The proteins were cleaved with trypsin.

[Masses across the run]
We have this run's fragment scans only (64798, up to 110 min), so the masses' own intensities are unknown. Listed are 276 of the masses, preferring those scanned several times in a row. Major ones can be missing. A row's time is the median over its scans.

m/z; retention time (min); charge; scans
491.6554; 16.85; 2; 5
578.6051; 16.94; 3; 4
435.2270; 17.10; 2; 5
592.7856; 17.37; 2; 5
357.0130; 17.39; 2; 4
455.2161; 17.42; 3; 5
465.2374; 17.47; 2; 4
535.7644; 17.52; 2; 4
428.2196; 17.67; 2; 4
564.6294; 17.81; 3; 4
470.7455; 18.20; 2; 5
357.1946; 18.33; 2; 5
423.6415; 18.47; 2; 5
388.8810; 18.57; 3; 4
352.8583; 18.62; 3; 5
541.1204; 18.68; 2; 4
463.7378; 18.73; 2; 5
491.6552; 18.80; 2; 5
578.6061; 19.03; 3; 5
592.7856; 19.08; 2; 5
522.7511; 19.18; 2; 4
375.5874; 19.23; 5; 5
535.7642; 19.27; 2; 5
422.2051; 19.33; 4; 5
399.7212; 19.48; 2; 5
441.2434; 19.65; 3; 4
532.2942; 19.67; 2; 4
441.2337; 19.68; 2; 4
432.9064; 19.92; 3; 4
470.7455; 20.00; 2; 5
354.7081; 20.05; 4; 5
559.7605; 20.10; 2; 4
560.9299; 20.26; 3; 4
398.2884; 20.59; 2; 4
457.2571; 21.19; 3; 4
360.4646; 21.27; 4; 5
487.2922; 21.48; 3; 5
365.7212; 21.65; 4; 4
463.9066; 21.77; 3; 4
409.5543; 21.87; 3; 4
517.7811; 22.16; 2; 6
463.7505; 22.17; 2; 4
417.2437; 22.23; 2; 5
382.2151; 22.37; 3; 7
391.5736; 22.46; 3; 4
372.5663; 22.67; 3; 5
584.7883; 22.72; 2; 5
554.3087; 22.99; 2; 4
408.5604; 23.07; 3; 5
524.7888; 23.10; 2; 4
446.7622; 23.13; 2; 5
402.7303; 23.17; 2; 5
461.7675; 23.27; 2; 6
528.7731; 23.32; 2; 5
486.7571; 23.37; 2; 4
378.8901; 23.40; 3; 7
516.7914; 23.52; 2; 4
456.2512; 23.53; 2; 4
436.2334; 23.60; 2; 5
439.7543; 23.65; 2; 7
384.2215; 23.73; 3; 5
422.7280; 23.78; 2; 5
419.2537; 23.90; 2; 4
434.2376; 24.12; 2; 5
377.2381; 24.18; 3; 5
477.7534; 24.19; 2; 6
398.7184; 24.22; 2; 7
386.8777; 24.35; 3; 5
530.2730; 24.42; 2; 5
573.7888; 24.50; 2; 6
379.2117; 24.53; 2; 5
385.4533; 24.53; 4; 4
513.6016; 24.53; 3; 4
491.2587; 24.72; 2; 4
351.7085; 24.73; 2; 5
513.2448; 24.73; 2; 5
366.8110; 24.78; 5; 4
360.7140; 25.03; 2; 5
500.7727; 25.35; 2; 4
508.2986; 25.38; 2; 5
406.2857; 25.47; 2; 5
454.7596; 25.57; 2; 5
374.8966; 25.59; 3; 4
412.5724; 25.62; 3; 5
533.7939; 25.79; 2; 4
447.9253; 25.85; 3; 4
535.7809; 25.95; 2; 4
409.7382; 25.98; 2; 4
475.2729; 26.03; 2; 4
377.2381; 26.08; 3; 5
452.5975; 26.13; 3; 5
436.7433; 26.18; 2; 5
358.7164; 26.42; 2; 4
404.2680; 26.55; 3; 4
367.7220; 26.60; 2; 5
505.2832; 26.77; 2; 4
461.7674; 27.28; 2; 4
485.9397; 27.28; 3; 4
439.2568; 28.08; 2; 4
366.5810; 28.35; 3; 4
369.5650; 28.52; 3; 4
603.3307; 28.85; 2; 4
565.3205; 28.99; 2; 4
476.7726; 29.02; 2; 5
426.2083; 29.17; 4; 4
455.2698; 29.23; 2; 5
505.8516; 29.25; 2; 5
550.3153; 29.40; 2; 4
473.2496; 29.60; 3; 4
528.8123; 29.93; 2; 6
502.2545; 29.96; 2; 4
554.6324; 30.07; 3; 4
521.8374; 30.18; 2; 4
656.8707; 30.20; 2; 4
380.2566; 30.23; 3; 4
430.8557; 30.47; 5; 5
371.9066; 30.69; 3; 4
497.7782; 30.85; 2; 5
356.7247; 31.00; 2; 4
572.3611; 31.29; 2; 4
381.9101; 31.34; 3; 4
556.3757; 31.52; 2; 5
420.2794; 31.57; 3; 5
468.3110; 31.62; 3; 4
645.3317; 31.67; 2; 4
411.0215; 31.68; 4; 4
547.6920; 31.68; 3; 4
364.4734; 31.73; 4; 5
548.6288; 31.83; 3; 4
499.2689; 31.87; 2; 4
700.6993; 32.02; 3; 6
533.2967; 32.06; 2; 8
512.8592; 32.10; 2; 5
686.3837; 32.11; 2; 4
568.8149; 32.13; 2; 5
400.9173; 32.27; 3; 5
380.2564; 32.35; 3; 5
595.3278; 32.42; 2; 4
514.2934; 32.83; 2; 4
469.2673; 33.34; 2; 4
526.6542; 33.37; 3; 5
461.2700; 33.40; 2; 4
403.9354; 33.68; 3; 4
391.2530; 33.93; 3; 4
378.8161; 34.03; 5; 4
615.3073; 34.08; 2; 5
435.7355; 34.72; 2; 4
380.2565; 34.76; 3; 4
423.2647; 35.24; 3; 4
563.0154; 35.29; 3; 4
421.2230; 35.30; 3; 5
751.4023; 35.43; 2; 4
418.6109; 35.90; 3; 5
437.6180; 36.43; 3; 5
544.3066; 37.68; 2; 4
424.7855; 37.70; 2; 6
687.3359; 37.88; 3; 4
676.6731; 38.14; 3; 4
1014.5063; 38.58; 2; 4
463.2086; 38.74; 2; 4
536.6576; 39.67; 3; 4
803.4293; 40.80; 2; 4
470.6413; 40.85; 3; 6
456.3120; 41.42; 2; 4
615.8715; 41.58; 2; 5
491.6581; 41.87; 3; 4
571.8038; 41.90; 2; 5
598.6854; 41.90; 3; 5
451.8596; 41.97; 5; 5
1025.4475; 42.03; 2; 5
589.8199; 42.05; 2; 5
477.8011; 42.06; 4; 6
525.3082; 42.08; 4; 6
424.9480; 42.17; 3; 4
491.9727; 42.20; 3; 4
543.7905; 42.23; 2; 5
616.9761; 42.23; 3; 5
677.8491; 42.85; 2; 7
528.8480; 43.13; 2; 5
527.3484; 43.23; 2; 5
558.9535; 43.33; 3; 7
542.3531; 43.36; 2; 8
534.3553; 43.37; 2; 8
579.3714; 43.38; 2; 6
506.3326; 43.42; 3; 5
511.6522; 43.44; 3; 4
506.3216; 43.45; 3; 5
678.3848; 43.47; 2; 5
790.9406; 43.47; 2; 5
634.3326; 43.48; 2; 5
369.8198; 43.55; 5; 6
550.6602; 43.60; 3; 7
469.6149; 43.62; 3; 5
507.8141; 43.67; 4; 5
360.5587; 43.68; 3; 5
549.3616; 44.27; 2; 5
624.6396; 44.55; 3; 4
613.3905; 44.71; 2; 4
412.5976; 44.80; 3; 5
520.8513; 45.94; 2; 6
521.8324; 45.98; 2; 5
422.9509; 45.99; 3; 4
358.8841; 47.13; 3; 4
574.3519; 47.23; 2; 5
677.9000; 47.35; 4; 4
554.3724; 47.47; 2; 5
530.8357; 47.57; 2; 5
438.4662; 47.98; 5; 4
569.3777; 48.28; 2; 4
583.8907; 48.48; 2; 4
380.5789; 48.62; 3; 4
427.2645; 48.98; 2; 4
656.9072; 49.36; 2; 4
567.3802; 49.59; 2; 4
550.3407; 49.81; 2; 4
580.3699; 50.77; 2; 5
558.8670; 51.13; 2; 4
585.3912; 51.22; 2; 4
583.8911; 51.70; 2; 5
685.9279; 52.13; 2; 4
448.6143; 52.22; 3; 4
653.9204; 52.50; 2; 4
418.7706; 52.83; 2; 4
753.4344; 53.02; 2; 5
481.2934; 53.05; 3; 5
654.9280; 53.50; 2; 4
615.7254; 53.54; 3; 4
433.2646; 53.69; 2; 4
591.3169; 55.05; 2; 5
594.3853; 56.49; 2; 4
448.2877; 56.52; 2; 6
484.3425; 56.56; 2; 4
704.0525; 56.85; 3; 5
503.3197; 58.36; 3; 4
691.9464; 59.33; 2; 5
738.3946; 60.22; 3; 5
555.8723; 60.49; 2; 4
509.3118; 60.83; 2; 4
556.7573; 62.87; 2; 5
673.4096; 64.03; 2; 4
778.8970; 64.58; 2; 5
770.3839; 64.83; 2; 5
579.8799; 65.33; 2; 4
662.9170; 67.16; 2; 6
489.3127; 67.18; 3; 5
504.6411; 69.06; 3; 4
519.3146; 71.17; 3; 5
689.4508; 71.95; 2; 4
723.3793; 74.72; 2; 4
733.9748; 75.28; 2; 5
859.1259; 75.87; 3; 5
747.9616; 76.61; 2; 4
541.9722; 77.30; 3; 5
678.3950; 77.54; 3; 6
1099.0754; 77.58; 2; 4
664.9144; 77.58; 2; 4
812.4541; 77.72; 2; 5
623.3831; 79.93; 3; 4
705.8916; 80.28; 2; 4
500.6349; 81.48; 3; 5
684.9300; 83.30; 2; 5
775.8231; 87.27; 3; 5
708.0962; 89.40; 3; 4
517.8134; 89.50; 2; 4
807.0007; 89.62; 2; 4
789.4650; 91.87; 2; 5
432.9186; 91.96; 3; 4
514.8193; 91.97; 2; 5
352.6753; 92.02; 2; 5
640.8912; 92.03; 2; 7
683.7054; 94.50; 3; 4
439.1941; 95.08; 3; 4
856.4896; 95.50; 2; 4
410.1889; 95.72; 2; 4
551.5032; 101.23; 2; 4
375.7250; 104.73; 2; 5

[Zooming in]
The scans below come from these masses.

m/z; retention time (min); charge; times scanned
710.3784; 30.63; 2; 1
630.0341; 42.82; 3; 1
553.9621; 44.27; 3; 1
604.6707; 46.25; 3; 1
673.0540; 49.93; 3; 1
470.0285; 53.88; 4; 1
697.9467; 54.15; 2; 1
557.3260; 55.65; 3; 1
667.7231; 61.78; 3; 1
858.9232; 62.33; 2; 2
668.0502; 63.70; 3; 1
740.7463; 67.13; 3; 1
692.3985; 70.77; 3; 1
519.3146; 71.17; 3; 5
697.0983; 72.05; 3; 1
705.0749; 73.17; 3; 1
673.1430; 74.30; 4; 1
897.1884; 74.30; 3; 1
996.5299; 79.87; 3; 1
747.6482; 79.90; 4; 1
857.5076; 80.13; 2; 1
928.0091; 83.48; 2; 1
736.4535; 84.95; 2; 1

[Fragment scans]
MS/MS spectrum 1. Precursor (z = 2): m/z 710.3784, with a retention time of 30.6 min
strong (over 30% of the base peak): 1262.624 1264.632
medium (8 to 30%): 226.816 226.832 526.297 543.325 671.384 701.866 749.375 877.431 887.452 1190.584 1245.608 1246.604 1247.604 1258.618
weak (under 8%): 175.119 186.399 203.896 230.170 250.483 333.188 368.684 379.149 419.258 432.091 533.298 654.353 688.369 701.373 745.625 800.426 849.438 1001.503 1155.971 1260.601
Ranked matches:
* (tmtpro)-NNSEQPIGTR (0.99)
Assigned peaks:
m/z 877.431: b5
m/z 671.384: y6
m/z 701.866: p-NH3++
m/z 749.375: b4
m/z 543.325: y5
m/z 887.452: y8
m/z 526.297: y5-NH3
m/z 175.119: y1
m/z 1001.503: y9
m/z 701.373: p-H2O++
m/z 533.298: b2
m/z 849.438: a5
m/z 333.188: y3
m/z 419.258: b1
m/z 654.353: y6-NH3
m/z 800.426: y7

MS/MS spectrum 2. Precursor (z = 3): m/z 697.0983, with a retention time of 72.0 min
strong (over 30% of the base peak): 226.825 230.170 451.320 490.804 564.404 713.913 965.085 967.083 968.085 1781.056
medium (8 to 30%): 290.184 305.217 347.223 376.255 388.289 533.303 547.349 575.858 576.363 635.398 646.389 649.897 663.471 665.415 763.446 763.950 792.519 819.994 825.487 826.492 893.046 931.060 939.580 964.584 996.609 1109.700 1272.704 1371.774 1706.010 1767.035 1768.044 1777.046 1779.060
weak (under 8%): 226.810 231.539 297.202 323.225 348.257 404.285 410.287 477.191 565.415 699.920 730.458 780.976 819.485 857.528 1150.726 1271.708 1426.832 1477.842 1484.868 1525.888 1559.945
Ranked matches:
* (tmtpro)-AGK(tmtpro)DLGFEVIK(tmtpro) (0.99)
Assigned peaks:
m/z 451.320: y1
m/z 713.913: b8++
m/z 490.804: b4++
m/z 564.404: y2
m/z 763.950: b9++ iso1
m/z 763.446: b9++
m/z 663.471: y3
m/z 939.580: y5
m/z 305.217: cleaved tag
m/z 996.609: y6
m/z 547.349: b5++
m/z 819.994: b10++
m/z 1109.700: y7
m/z 376.255: b1
m/z 792.519: y4
m/z 576.363: b6++ iso1
m/z 575.858: b6++
m/z 857.528: y10++
m/z 1426.832: b8
m/z 1150.726: b6
m/z 1525.888: b9
m/z 348.257: a1

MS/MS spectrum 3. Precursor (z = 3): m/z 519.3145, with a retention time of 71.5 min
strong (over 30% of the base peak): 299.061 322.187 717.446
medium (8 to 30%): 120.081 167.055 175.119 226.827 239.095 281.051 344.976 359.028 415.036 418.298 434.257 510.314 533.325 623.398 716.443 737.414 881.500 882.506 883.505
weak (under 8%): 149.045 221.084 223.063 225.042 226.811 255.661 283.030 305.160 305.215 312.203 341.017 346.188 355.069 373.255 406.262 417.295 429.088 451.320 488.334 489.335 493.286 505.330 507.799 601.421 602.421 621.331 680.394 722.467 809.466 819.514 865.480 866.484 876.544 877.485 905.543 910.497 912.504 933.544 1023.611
Ranked matches:
* (tmtpro)-EVFGPVLHVVR (0.99)
Assigned peaks:
m/z 533.325: b2
m/z 737.414: b4
m/z 434.257: b1
m/z 623.398: y5
m/z 120.081: Imm-F
m/z 510.314: y4
m/z 175.119: y1
m/z 722.467: y6
m/z 876.544: y8
m/z 305.215: cleaved tag
m/z 680.394: b3
m/z 819.514: y7
m/z 373.255: y3
m/z 255.661: y4++
m/z 312.203: y5++
m/z 505.330: a2
m/z 1023.611: y9
m/z 933.544: b6
m/z 406.262: a1
m/z 493.286: y4-NH3
m/z 905.543: a6

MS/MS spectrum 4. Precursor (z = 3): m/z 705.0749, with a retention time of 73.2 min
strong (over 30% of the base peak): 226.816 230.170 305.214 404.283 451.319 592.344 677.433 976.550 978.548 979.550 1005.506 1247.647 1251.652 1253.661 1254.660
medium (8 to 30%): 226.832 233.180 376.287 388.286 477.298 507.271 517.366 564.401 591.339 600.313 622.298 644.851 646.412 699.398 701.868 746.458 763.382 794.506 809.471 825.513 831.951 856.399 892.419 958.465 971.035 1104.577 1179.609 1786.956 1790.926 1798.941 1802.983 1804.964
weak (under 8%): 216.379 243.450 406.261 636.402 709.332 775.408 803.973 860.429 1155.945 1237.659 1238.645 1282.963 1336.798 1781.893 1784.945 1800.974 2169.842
Ranked matches:
* (tmtpro)-SDDSFK(tmtpro)NFLK(tmtpro) (0.90)
Assigned peaks:
m/z 451.319: y1
m/z 305.214: cleaved tag
m/z 622.298: b3
m/z 825.513: y4
m/z 564.401: y2
m/z 507.271: b2
m/z 831.951: b9++
m/z 746.458: y7++
m/z 701.868: b7++
m/z 644.851: b6++
m/z 699.398: p-NH3+++
m/z 856.399: b5
m/z 775.408: b8++
m/z 709.332: b4
m/z 803.973: y8++

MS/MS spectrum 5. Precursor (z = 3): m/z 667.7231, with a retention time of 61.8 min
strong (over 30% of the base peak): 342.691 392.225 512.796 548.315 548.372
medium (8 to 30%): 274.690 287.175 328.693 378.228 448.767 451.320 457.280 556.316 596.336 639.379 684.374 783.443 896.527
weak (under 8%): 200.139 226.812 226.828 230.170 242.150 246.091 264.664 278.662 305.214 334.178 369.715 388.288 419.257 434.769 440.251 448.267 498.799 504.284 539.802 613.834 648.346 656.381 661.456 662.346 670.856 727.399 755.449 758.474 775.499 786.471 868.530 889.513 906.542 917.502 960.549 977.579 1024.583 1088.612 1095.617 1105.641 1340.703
Ranked matches:
* (tmtpro)-NHQVLQAMNLPK(tmtpro) (0.99)
Assigned peaks:
m/z 548.372: y2
m/z 342.691: b3++
m/z 392.225: b4++
m/z 512.796: b6++
m/z 548.315: b7++
m/z 448.767: b5++
m/z 556.316: b2
m/z 451.320: y1
m/z 684.374: b3
m/z 783.443: b4
m/z 896.527: b5
m/z 274.690: y2++
m/z 775.499: y4
m/z 661.456: y3
m/z 419.257: b1
m/z 539.802: b7-NH3++
m/z 278.662: b2++
m/z 670.856: b9++
m/z 906.542: y5
m/z 504.284: b6-NH3++
m/z 305.214: cleaved tag
m/z 334.178: b3-NH3++
m/z 1024.583: b6
m/z 977.579: y6
m/z 246.091: MN internal
m/z 242.150: LQ internal
m/z 656.381: a3
m/z 613.834: b8++
m/z 755.449: a4
m/z 727.399: b10++
m/z 662.346: b9-NH3++
m/z 758.474: y4-NH3
m/z 1095.617: b7
m/z 440.251: b5-NH3++
m/z 889.513: y5-NH3
m/z 960.549: y6-NH3
m/z 868.530: a5
m/z 1340.703: b9
m/z 1088.612: y7-NH3
m/z 1105.641: y7

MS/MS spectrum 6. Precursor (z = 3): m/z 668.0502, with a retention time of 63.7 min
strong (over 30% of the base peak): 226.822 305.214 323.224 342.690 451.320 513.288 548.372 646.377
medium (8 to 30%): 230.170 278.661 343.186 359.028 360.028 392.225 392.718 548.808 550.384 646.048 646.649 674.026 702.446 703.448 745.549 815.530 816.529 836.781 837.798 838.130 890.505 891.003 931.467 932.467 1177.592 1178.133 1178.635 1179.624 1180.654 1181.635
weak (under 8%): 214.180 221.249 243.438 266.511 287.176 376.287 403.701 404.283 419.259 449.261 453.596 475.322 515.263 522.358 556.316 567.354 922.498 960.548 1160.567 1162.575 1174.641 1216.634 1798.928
Against scan 5, this peptide measures about 0.98 Da heavier. The peaks in common include scan 5's b1, b2, b2++, b3++, b4++, y1 and y2. Moved by the same mass, divided by the ion's charge: scan 5's b6++ to 513.288, b7++ to 548.808.
Ranked matches:
* (tmtpro)-NHQVLQ(deam)AMNLPK(tmtpro) (0.55)
* (tmtpro)-NHQ(deam)VLQAMNLPK(tmtpro) (0.25)
Assigned peaks for the first candidate:
m/z 548.372: y2
m/z 451.320: y1
m/z 342.690: b3++
m/z 513.288: b6++
m/z 305.214: cleaved tag
m/z 548.808: b7++
m/z 392.225: b4++
m/z 278.661: b2++
m/z 960.548: y6-NH3
m/z 556.316: b2
m/z 419.259: b1

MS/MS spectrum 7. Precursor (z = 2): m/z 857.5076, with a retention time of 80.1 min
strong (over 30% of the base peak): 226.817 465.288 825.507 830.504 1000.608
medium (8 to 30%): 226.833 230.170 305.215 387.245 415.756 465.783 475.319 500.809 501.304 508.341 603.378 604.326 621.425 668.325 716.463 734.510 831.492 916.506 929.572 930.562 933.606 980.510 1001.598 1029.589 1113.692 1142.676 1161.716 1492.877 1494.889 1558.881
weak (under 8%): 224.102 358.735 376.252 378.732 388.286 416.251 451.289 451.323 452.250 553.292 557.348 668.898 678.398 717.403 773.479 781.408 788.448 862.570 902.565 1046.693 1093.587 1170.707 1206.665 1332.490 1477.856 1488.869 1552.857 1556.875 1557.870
Ranked matches:
* (tmtpro)-M(ox)TDIAQLLGK(tmtpro) (0.99)
Assigned peaks:
m/z 825.507: p-CH4SO++
m/z 508.341: y2
m/z 621.425: y3
m/z 604.326: b3-CH4SO
m/z 1029.589: b7-CH4SO
m/z 916.506: b6-CH4SO
m/z 933.606: y6
m/z 668.325: b3
m/z 734.510: y4
m/z 980.510: b6
m/z 1142.676: b8-CH4SO
m/z 305.215: cleaved tag
m/z 1161.716: y8
m/z 1046.693: y7
m/z 452.250: b1
m/z 1093.587: b7
m/z 862.570: y5
m/z 788.448: b5-CH4SO
m/z 1206.665: b8
m/z 451.323: y1
m/z 781.408: b4
m/z 553.292: b2

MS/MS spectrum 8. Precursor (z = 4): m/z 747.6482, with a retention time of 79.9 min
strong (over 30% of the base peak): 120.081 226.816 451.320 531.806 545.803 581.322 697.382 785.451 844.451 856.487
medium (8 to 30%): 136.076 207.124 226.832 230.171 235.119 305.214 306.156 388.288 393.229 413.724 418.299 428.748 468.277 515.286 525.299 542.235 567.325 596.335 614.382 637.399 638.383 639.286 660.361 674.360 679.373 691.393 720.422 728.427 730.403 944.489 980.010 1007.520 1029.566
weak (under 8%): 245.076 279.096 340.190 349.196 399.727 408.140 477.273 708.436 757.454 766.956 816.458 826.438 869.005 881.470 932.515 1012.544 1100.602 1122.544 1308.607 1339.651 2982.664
Ranked matches:
* (tmtpro)-YQTFYDEGFK(tmtpro)APGFNYK(tmtpro) (0.98)
Assigned peaks:
m/z 697.382: b3
m/z 451.320: y1
m/z 120.081: Imm-F
m/z 844.451: b4
m/z 1029.566: y6
m/z 614.382: y2
m/z 679.373: b3-H2O
m/z 305.214: cleaved tag
m/z 136.076: Imm-Y
m/z 596.335: b2
m/z 728.427: y3
m/z 515.286: y6++
m/z 637.399: GFK(tmtpro) internal
m/z 468.277: b1
m/z 980.010: b11++
m/z 1007.520: b5
m/z 944.489: b10++
m/z 708.436: GFK(tmtpro)A internal
m/z 766.956: y8++
m/z 1122.544: b6
m/z 1308.607: b8
m/z 932.515: y5
m/z 1012.544: y6-NH3
m/z 869.005: y10++
m/z 816.458: a4
m/z 1100.602: y7
m/z 826.438: b4-H2O
m/z 408.140: YDE internal

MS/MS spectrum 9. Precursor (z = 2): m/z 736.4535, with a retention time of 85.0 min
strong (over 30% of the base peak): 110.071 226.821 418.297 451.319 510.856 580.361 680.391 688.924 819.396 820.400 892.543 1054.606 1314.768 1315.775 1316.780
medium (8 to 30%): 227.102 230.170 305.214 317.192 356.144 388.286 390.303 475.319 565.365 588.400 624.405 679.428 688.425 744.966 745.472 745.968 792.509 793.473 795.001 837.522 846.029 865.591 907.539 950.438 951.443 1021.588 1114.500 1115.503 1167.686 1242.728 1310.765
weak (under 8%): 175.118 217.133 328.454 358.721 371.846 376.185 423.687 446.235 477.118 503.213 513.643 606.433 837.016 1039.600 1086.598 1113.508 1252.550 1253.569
Ranked matches:
* (tmtpro)-IFDLVEK(tmtpro) (0.99)
Assigned peaks:
m/z 680.391: b3
m/z 418.297: b1
m/z 451.319: y1
m/z 892.543: b5
m/z 580.361: y2
m/z 1054.606: y6
m/z 305.214: cleaved tag
m/z 793.473: b4
m/z 792.509: y4
m/z 390.303: a1
m/z 1021.588: b6
m/z 679.428: y3
m/z 565.365: b2
m/z 907.539: y5
m/z 376.185: FDL internal

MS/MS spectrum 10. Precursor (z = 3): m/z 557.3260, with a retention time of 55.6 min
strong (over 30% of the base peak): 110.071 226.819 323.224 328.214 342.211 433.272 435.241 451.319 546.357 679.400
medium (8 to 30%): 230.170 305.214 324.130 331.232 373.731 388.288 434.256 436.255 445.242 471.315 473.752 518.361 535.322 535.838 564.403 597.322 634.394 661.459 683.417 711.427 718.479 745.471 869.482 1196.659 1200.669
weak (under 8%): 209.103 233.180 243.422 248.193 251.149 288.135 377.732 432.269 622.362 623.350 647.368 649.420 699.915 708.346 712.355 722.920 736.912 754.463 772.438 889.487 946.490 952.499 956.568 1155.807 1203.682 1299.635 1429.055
Ranked matches:
* (tmtpro)-MVVM(ox)GNGPLK(tmtpro) (0.99)
Assigned peaks:
m/z 451.319: y1
m/z 305.214: cleaved tag
m/z 535.322: b2
m/z 436.255: b1
m/z 564.403: y2
m/z 718.479: y4
m/z 634.394: b3
m/z 661.459: y3
m/z 331.232: y3++
m/z 952.499: b6

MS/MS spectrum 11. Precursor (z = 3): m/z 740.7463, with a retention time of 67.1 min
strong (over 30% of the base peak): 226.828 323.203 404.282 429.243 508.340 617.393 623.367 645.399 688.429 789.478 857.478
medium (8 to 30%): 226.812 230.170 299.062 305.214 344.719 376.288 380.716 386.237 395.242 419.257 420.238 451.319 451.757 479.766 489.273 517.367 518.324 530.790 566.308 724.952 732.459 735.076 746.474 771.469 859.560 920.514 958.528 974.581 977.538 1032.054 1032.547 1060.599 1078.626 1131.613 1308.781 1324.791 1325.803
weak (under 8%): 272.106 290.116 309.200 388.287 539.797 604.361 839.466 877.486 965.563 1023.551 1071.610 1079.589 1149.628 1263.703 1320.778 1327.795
Ranked matches:
* (tmtpro)-NVVATMGTALTPDHGK(tmtpro) (0.99)
Assigned peaks:
m/z 508.340: y2
m/z 857.478: y5
m/z 429.243: y5++
m/z 789.478: b5
m/z 688.429: b4
m/z 323.203: y3++
m/z 617.393: b3
m/z 645.399: y3
m/z 518.324: b2
m/z 451.319: y1
m/z 419.257: b1
m/z 305.214: cleaved tag
m/z 479.766: y6++
m/z 735.076: p-NH3+++
m/z 958.528: y6
m/z 771.469: b5-H2O
m/z 420.238: y5-H2O++
m/z 1131.613: b9-H2O
m/z 977.538: b7
m/z 380.716: y4++
m/z 920.514: b6
m/z 1149.628: b9
m/z 1071.610: y7
m/z 272.106: TMG-H2O internal
m/z 290.116: TMG internal
m/z 839.466: y5-H2O

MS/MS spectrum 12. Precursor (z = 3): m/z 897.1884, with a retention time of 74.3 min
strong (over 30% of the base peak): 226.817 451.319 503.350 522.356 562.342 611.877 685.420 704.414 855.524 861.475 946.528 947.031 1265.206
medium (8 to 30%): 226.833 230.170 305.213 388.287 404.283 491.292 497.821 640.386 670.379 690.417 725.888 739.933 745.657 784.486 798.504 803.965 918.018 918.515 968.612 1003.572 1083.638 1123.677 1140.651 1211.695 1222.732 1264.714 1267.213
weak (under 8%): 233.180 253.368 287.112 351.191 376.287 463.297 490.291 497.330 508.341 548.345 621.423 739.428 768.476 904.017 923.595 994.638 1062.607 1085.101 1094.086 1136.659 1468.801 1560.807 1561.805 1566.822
Ranked matches:
* (tmtpro)-WK(tmtpro)AEVGQAQDLGIYAK(tmtpro) (0.99)
Assigned peaks:
m/z 861.475: b10++
m/z 685.420: y3
m/z 451.319: y1
m/z 522.356: y2
m/z 704.414: b7++
m/z 947.031: b12++ iso1
m/z 855.524: y5
m/z 562.342: b4++
m/z 611.877: b5++
m/z 946.528: b12++
m/z 739.933: b8++
m/z 305.213: cleaved tag
m/z 968.612: y6
m/z 918.515: b11++ iso1
m/z 1083.638: y7
m/z 803.965: b9++
m/z 798.504: y4
m/z 918.018: b11++
m/z 1123.677: b4
m/z 640.386: b6++
m/z 1264.714: y9-H2O
m/z 497.821: b3++
m/z 1211.695: y8
m/z 725.888: y11-NH3++
m/z 1222.732: b5
m/z 491.292: b1
m/z 994.638: b3
m/z 923.595: b2
m/z 463.297: a1

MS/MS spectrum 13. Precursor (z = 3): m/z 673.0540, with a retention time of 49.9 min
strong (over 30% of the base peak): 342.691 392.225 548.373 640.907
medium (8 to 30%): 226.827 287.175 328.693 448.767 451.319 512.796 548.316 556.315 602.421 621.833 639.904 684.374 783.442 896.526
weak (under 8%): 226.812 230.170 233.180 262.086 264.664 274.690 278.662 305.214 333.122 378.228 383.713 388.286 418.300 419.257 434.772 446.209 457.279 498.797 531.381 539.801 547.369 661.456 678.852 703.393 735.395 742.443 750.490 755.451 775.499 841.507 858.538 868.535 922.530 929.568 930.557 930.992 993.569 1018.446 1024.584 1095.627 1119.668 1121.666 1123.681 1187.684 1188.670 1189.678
Relative to scan 5, the neutral mass is about 15.99 Da heavier. The peaks in common include that scan's b6++, b7, b7++, y1, y2, y2++, y3 and y4. Shifted by that mass, divided by the ion's charge: scan 5's b8++ to 621.833, b9++ to 678.852, b10++ to 735.395, y5 to 922.530, y6 to 993.569.
Ranked matches:
* (tmtpro)-NHQVLQAM(ox)NLPK(tmtpro) (0.99)
Assigned peaks:
m/z 548.373: y2
m/z 342.691: b3++
m/z 392.225: b4++
m/z 512.796: b6++
m/z 448.767: b5++
m/z 548.316: b7++
m/z 556.315: b2
m/z 451.319: y1
m/z 783.442: b4
m/z 684.374: b3
m/z 896.526: b5
m/z 621.833: b8++
m/z 1024.584: b6
m/z 678.852: b9++
m/z 305.214: cleaved tag
m/z 775.499: y4
m/z 661.456: y3
m/z 419.257: b1
m/z 333.122: AM(ox)N internal
m/z 539.801: b7-NH3++
m/z 929.568: y6-CH4SO
m/z 858.538: y5-CH4SO
m/z 274.690: y2++
m/z 755.451: a4
m/z 383.713: b4-NH3++
m/z 278.662: b2++
m/z 262.086: M(ox)N internal
m/z 993.569: y6
m/z 1095.627: b7
m/z 922.530: y5
m/z 868.535: a5
m/z 735.395: b10++
m/z 446.209: AM(ox)NL internal

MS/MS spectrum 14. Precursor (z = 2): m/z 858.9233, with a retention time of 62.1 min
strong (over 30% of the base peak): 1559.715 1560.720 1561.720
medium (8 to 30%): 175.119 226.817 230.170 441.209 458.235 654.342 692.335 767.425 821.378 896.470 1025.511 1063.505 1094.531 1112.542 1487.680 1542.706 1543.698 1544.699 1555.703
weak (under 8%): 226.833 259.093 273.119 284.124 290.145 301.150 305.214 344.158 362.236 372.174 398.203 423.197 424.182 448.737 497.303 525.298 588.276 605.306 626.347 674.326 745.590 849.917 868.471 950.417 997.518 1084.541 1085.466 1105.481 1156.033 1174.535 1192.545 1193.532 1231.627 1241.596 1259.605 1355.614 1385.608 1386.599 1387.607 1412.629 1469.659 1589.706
Ranked matches:
* (tmtpro)-GYELEESFPADR (0.99)
Assigned peaks:
m/z 175.119: y1
m/z 692.335: y6
m/z 654.342: b3
m/z 821.378: y7
m/z 441.209: y4-NH3
m/z 458.235: y4
m/z 1063.505: y9
m/z 896.470: b5
m/z 767.425: b4
m/z 1025.511: b6
m/z 1112.542: b7
m/z 1094.531: b7-H2O
m/z 849.917: p-H2O++
m/z 362.236: b1
m/z 1355.614: y11
m/z 1259.605: b8
m/z 525.298: b2
m/z 1192.545: y10
m/z 605.306: y5
m/z 1241.596: b8-H2O
m/z 950.417: y8
m/z 284.124: PAD internal
m/z 305.214: cleaved tag
m/z 626.347: a3
m/z 273.119: y2-NH3
m/z 497.303: a2
m/z 588.276: y5-NH3
m/z 290.145: y2
m/z 1084.541: a7
m/z 997.518: a6
m/z 868.471: a5
m/z 1174.535: y10-H2O
m/z 674.326: y6-H2O
m/z 372.174: ELE internal
m/z 344.158: y3-NH3
m/z 259.093: EE internal

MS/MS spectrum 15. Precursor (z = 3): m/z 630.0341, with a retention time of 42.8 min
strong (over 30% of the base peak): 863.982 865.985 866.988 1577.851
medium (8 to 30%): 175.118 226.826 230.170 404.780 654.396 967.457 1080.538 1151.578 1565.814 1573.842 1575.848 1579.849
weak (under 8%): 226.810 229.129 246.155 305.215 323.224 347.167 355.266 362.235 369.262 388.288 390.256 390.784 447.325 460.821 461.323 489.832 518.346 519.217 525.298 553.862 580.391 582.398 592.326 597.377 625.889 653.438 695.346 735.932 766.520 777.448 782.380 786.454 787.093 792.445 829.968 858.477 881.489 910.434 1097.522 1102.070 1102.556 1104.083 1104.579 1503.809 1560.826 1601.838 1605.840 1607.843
Ranked matches:
* (tmtpro)-K(tmtpro)ALGGASGGYTAAR (0.99)
Assigned peaks:
m/z 967.457: y11
m/z 1151.578: y13
m/z 175.118: y1
m/z 404.780: b2++
m/z 1080.538: y12
m/z 654.396: b9++
m/z 735.932: b10++
m/z 461.323: b3++
m/z 369.262: b1++
m/z 553.862: b6++
m/z 782.380: y8
m/z 625.889: b8++
m/z 786.454: b11++
m/z 910.434: y10
m/z 305.215: cleaved tag
m/z 597.377: b7++
m/z 695.346: y7
m/z 777.448: b11-H2O++
m/z 518.346: b5++
m/z 489.832: b4++
m/z 229.129: y2-NH3
m/z 246.155: y2

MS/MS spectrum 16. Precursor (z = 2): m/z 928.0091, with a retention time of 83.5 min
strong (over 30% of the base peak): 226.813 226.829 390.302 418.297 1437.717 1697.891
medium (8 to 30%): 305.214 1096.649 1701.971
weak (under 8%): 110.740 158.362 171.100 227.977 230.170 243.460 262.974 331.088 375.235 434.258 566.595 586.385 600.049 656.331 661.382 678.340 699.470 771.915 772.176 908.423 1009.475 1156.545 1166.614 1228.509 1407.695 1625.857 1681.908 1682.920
Ranked matches:
* (tmtpro)-IPALFTTESSELSR (0.99)
Assigned peaks:
m/z 1437.717: y13
m/z 418.297: b1
m/z 390.302: a1
m/z 305.214: cleaved tag
m/z 1156.545: y10
m/z 678.340: y6
m/z 375.235: y3
m/z 699.470: b4
m/z 908.423: y8
m/z 1009.475: y9
m/z 586.385: b3

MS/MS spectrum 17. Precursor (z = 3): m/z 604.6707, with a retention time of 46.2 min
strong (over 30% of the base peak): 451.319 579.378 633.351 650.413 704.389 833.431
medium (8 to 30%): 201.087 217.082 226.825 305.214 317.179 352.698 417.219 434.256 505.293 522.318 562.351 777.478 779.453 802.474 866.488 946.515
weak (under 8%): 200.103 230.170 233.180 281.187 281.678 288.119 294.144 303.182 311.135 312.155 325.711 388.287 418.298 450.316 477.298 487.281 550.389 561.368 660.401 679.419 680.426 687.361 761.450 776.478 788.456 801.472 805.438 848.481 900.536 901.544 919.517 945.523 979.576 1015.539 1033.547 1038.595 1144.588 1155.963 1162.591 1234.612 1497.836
Ranked matches:
* (tmtpro)-EAQAEISEAQK(tmtpro) (0.99)
Assigned peaks:
m/z 833.431: b5
m/z 451.319: y1
m/z 633.351: b3
m/z 704.389: b4
m/z 579.378: y2
m/z 650.413: y3
m/z 505.293: b2
m/z 562.351: y2-NH3
m/z 434.256: b1
m/z 866.488: y5
m/z 217.082: SE internal
m/z 201.087: AE internal
m/z 946.515: b6
m/z 779.453: y4
m/z 305.214: cleaved tag
m/z 805.438: a5
m/z 281.678: y2-NH3++
m/z 561.368: y2-H2O
m/z 1015.539: b7-H2O
m/z 288.119: SEA internal
m/z 200.103: AQ internal
m/z 761.450: y4-H2O
m/z 687.361: b4-NH3
m/z 848.481: y5-H2O
m/z 487.281: b2-H2O
m/z 325.711: y3++
m/z 1033.547: b7
m/z 477.298: a2
m/z 1144.588: b8-H2O
m/z 979.576: y6
m/z 1162.591: b8

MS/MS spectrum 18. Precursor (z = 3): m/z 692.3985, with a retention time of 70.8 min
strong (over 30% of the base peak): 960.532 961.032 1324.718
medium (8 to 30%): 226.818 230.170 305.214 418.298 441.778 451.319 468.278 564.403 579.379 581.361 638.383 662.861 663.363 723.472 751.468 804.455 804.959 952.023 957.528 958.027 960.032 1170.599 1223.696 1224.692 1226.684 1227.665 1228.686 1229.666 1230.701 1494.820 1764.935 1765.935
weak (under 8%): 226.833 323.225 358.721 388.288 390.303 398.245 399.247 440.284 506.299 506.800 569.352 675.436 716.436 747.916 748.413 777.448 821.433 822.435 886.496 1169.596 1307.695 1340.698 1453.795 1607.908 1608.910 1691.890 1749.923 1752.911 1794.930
Ranked matches:
* (tmtpro)-YLGLPSEEAFK(tmtpro)GR (0.99)
Assigned peaks:
m/z 1324.718: y9
m/z 751.468: b4
m/z 638.383: b3
m/z 1227.665: y8
m/z 468.278: b1
m/z 663.363: y9++ iso1
m/z 662.861: y9++
m/z 305.214: cleaved tag
m/z 1494.820: y11
m/z 441.778: y5++
m/z 804.959: y12++ iso1
m/z 581.361: b2
m/z 723.472: a4
m/z 804.455: y12++
m/z 440.284: a1
m/z 1608.910: y12 iso1
m/z 506.800: y6++ iso1
m/z 506.299: y6++
m/z 748.413: y11++ iso1
m/z 1607.908: y12
m/z 747.916: y11++
m/z 1307.695: y9-NH3

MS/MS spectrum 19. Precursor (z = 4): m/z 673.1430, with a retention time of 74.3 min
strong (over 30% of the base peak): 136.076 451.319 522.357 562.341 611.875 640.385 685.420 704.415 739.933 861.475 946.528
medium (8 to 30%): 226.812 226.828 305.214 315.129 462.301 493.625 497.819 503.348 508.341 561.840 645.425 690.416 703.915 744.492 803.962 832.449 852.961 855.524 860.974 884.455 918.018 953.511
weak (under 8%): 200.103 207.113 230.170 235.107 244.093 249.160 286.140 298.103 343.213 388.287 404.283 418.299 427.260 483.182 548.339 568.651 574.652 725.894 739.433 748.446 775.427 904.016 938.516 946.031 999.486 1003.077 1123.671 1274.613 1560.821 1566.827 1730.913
The same neutral mass as scan 12, in a different charge state and at about the same time. Recurring here: scan 12's b9++, b10++, b11++, b12++, y1, y2, y3 and y5.
Ranked matches:
* (tmtpro)-WK(tmtpro)AEVGQAQDLGIYAK(tmtpro) (0.99)
Assigned peaks:
m/z 861.475: b10++
m/z 685.420: y3
m/z 522.357: y2
m/z 451.319: y1
m/z 704.415: b7++
m/z 611.875: b5++
m/z 562.341: b4++
m/z 946.528: b12++
m/z 739.933: b8++
m/z 640.385: b6++
m/z 136.076: Imm-Y
m/z 803.962: b9++
m/z 855.524: y5
m/z 918.018: b11++
m/z 497.819: b3++
m/z 852.961: b10-NH3++
m/z 462.301: b2++
m/z 315.129: AQD internal
m/z 305.214: cleaved tag
m/z 725.894: y11-NH3++
m/z 775.427: y12-NH3++
m/z 244.093: QD internal
m/z 207.113: YA-CO internal
m/z 286.140: EVG internal
m/z 200.103: QA internal
m/z 1123.671: b4
m/z 235.107: YA internal
m/z 1003.077: b13++
m/z 343.213: y3++

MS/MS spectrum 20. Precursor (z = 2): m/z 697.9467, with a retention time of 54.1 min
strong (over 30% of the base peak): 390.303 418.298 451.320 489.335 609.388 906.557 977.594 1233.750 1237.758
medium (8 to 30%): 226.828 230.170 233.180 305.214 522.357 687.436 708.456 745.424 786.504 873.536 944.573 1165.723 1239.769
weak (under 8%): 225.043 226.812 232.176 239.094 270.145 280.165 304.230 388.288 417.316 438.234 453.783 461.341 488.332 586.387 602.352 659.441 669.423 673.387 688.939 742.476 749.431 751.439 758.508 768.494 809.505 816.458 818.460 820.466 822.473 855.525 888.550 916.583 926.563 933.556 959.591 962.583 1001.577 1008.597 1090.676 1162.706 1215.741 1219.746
Ranked matches:
* (tmtpro)-IAPTVSAK(tmtpro) (0.99)
Assigned peaks:
m/z 418.298: b1
m/z 489.335: b2
m/z 906.557: y6
m/z 977.594: y7
m/z 609.388: y3
m/z 390.303: a1
m/z 451.320: y1
m/z 305.214: cleaved tag
m/z 522.357: y2
m/z 786.504: b5
m/z 708.456: y4
m/z 687.436: b4
m/z 873.536: b6
m/z 944.573: b7
m/z 809.505: y5
m/z 758.508: a5
m/z 688.939: p-H2O++
m/z 461.341: a2
m/z 888.550: y6-H2O
m/z 959.591: y7-H2O
m/z 926.563: b7-H2O
m/z 768.494: b5-H2O
m/z 855.525: b6-H2O
m/z 453.783: y6++
m/z 659.441: a4
m/z 669.423: b4-H2O
m/z 586.387: b3
m/z 270.145: APT internal
m/z 916.583: a7

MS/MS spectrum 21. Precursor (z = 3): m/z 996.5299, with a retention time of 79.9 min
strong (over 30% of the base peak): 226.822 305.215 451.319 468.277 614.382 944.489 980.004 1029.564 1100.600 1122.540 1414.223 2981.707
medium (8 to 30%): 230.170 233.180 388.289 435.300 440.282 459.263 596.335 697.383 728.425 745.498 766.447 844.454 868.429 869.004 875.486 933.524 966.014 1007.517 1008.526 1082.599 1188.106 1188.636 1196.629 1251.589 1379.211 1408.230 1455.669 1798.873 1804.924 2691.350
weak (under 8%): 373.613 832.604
Same neutral mass as scan 8, at another charge and at about the same time. Shared peaks include that scan's b10++, b11++, y1, y2, y3, y6, y7 and y10++.
Ranked matches:
* (tmtpro)-YQTFYDEGFK(tmtpro)APGFNYK(tmtpro) (0.99)
Assigned peaks:
m/z 1029.564: y6
m/z 944.489: b10++
m/z 1100.600: y7
m/z 468.277: b1
m/z 980.004: b11++
m/z 305.215: cleaved tag
m/z 614.382: y2
m/z 451.319: y1
m/z 1122.540: b6
m/z 728.425: y3
m/z 844.454: b4
m/z 933.524: y11++
m/z 869.004: y10++
m/z 596.335: b2
m/z 697.383: b3
m/z 440.282: a1
m/z 1188.106: y15-NH3++
m/z 1251.589: b7
m/z 1455.669: b9
m/z 1008.526: b5 iso1
m/z 875.486: y4
m/z 1196.629: y15++
m/z 1007.517: b5

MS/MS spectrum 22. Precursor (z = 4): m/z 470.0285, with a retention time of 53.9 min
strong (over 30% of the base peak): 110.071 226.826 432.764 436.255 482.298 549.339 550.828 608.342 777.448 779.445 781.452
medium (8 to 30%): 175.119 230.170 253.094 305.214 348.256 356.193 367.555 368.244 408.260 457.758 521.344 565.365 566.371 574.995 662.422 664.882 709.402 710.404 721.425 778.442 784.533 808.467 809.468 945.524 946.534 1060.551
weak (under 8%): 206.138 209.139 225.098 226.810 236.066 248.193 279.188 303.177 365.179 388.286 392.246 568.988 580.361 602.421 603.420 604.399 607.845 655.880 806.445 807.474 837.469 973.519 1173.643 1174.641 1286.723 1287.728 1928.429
Ranked matches:
* (tmtpro)-MLIDHVEK(tmtpro)GAR (0.99)
Assigned peaks:
m/z 777.448: b4
m/z 436.255: b1
m/z 549.339: b2
m/z 482.298: y6++
m/z 110.071: Imm-H
m/z 432.764: y5++
m/z 550.828: y7++
m/z 608.342: y8++
m/z 779.445: b8-NH3++
m/z 175.119: y1
m/z 367.555: y7+++
m/z 457.758: b5++
m/z 721.425: y10++
m/z 305.214: cleaved tag
m/z 368.244: y4++
m/z 664.882: y9++
m/z 408.260: a1
m/z 662.422: b3
m/z 253.094: DH internal
m/z 521.344: a2
m/z 303.177: y3
m/z 225.098: DH-CO internal
m/z 655.880: y9-H2O++
m/z 807.474: b9-H2O++

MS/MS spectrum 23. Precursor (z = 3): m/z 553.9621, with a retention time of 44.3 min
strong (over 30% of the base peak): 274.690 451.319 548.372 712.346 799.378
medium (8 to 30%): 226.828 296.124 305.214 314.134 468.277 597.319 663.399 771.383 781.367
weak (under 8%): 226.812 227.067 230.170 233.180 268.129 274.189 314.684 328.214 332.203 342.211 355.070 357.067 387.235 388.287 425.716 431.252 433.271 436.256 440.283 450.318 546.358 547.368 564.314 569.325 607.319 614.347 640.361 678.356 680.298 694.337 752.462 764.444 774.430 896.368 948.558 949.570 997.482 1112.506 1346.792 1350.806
Ranked matches:
* (tmtpro)-YEDSPTDPK(tmtpro) (0.99)
Assigned peaks:
m/z 548.372: y2
m/z 712.346: b3
m/z 799.378: b4
m/z 451.319: y1
m/z 274.690: y2++
m/z 468.277: b1
m/z 781.367: b4-H2O
m/z 597.319: b2
m/z 771.383: a4
m/z 296.124: PTD-H2O internal
m/z 314.134: PTD internal
m/z 663.399: y3
m/z 305.214: cleaved tag
m/z 440.283: a1
m/z 764.444: y4
m/z 1112.506: b7
m/z 569.325: a2
m/z 694.337: b3-H2O
m/z 431.252: y5++
m/z 332.203: y3++
m/z 997.482: b6

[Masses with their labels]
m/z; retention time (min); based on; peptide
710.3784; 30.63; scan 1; (tmtpro)-NNSEQPIGTR
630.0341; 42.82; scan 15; (tmtpro)-K(tmtpro)ALGGASGGYTAAR
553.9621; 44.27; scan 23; (tmtpro)-YEDSPTDPK(tmtpro)
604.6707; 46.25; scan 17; (tmtpro)-EAQAEISEAQK(tmtpro)
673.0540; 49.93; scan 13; (tmtpro)-NHQVLQAM(ox)NLPK(tmtpro)
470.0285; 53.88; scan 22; (tmtpro)-MLIDHVEK(tmtpro)GAR
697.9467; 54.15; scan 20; (tmtpro)-IAPTVSAK(tmtpro)
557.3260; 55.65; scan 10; (tmtpro)-MVVM(ox)GNGPLK(tmtpro)
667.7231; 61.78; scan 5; (tmtpro)-NHQVLQAMNLPK(tmtpro)
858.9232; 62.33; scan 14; (tmtpro)-GYELEESFPADR
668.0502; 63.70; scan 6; (tmtpro)-NHQVLQ(deam)AMNLPK(tmtpro) (uncertain)
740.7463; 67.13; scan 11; (tmtpro)-NVVATMGTALTPDHGK(tmtpro)
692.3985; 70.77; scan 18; (tmtpro)-YLGLPSEEAFK(tmtpro)GR
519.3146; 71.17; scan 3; (tmtpro)-EVFGPVLHVVR
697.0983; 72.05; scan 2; (tmtpro)-AGK(tmtpro)DLGFEVIK(tmtpro)
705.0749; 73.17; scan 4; (tmtpro)-SDDSFK(tmtpro)NFLK(tmtpro)
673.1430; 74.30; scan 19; (tmtpro)-WK(tmtpro)AEVGQAQDLGIYAK(tmtpro)
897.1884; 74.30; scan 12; (tmtpro)-WK(tmtpro)AEVGQAQDLGIYAK(tmtpro)
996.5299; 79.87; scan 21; (tmtpro)-YQTFYDEGFK(tmtpro)APGFNYK(tmtpro)
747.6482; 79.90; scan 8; (tmtpro)-YQTFYDEGFK(tmtpro)APGFNYK(tmtpro)
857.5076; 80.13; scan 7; (tmtpro)-M(ox)TDIAQLLGK(tmtpro)
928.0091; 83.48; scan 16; (tmtpro)-IPALFTTESSELSR
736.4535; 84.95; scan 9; (tmtpro)-IFDLVEK(tmtpro)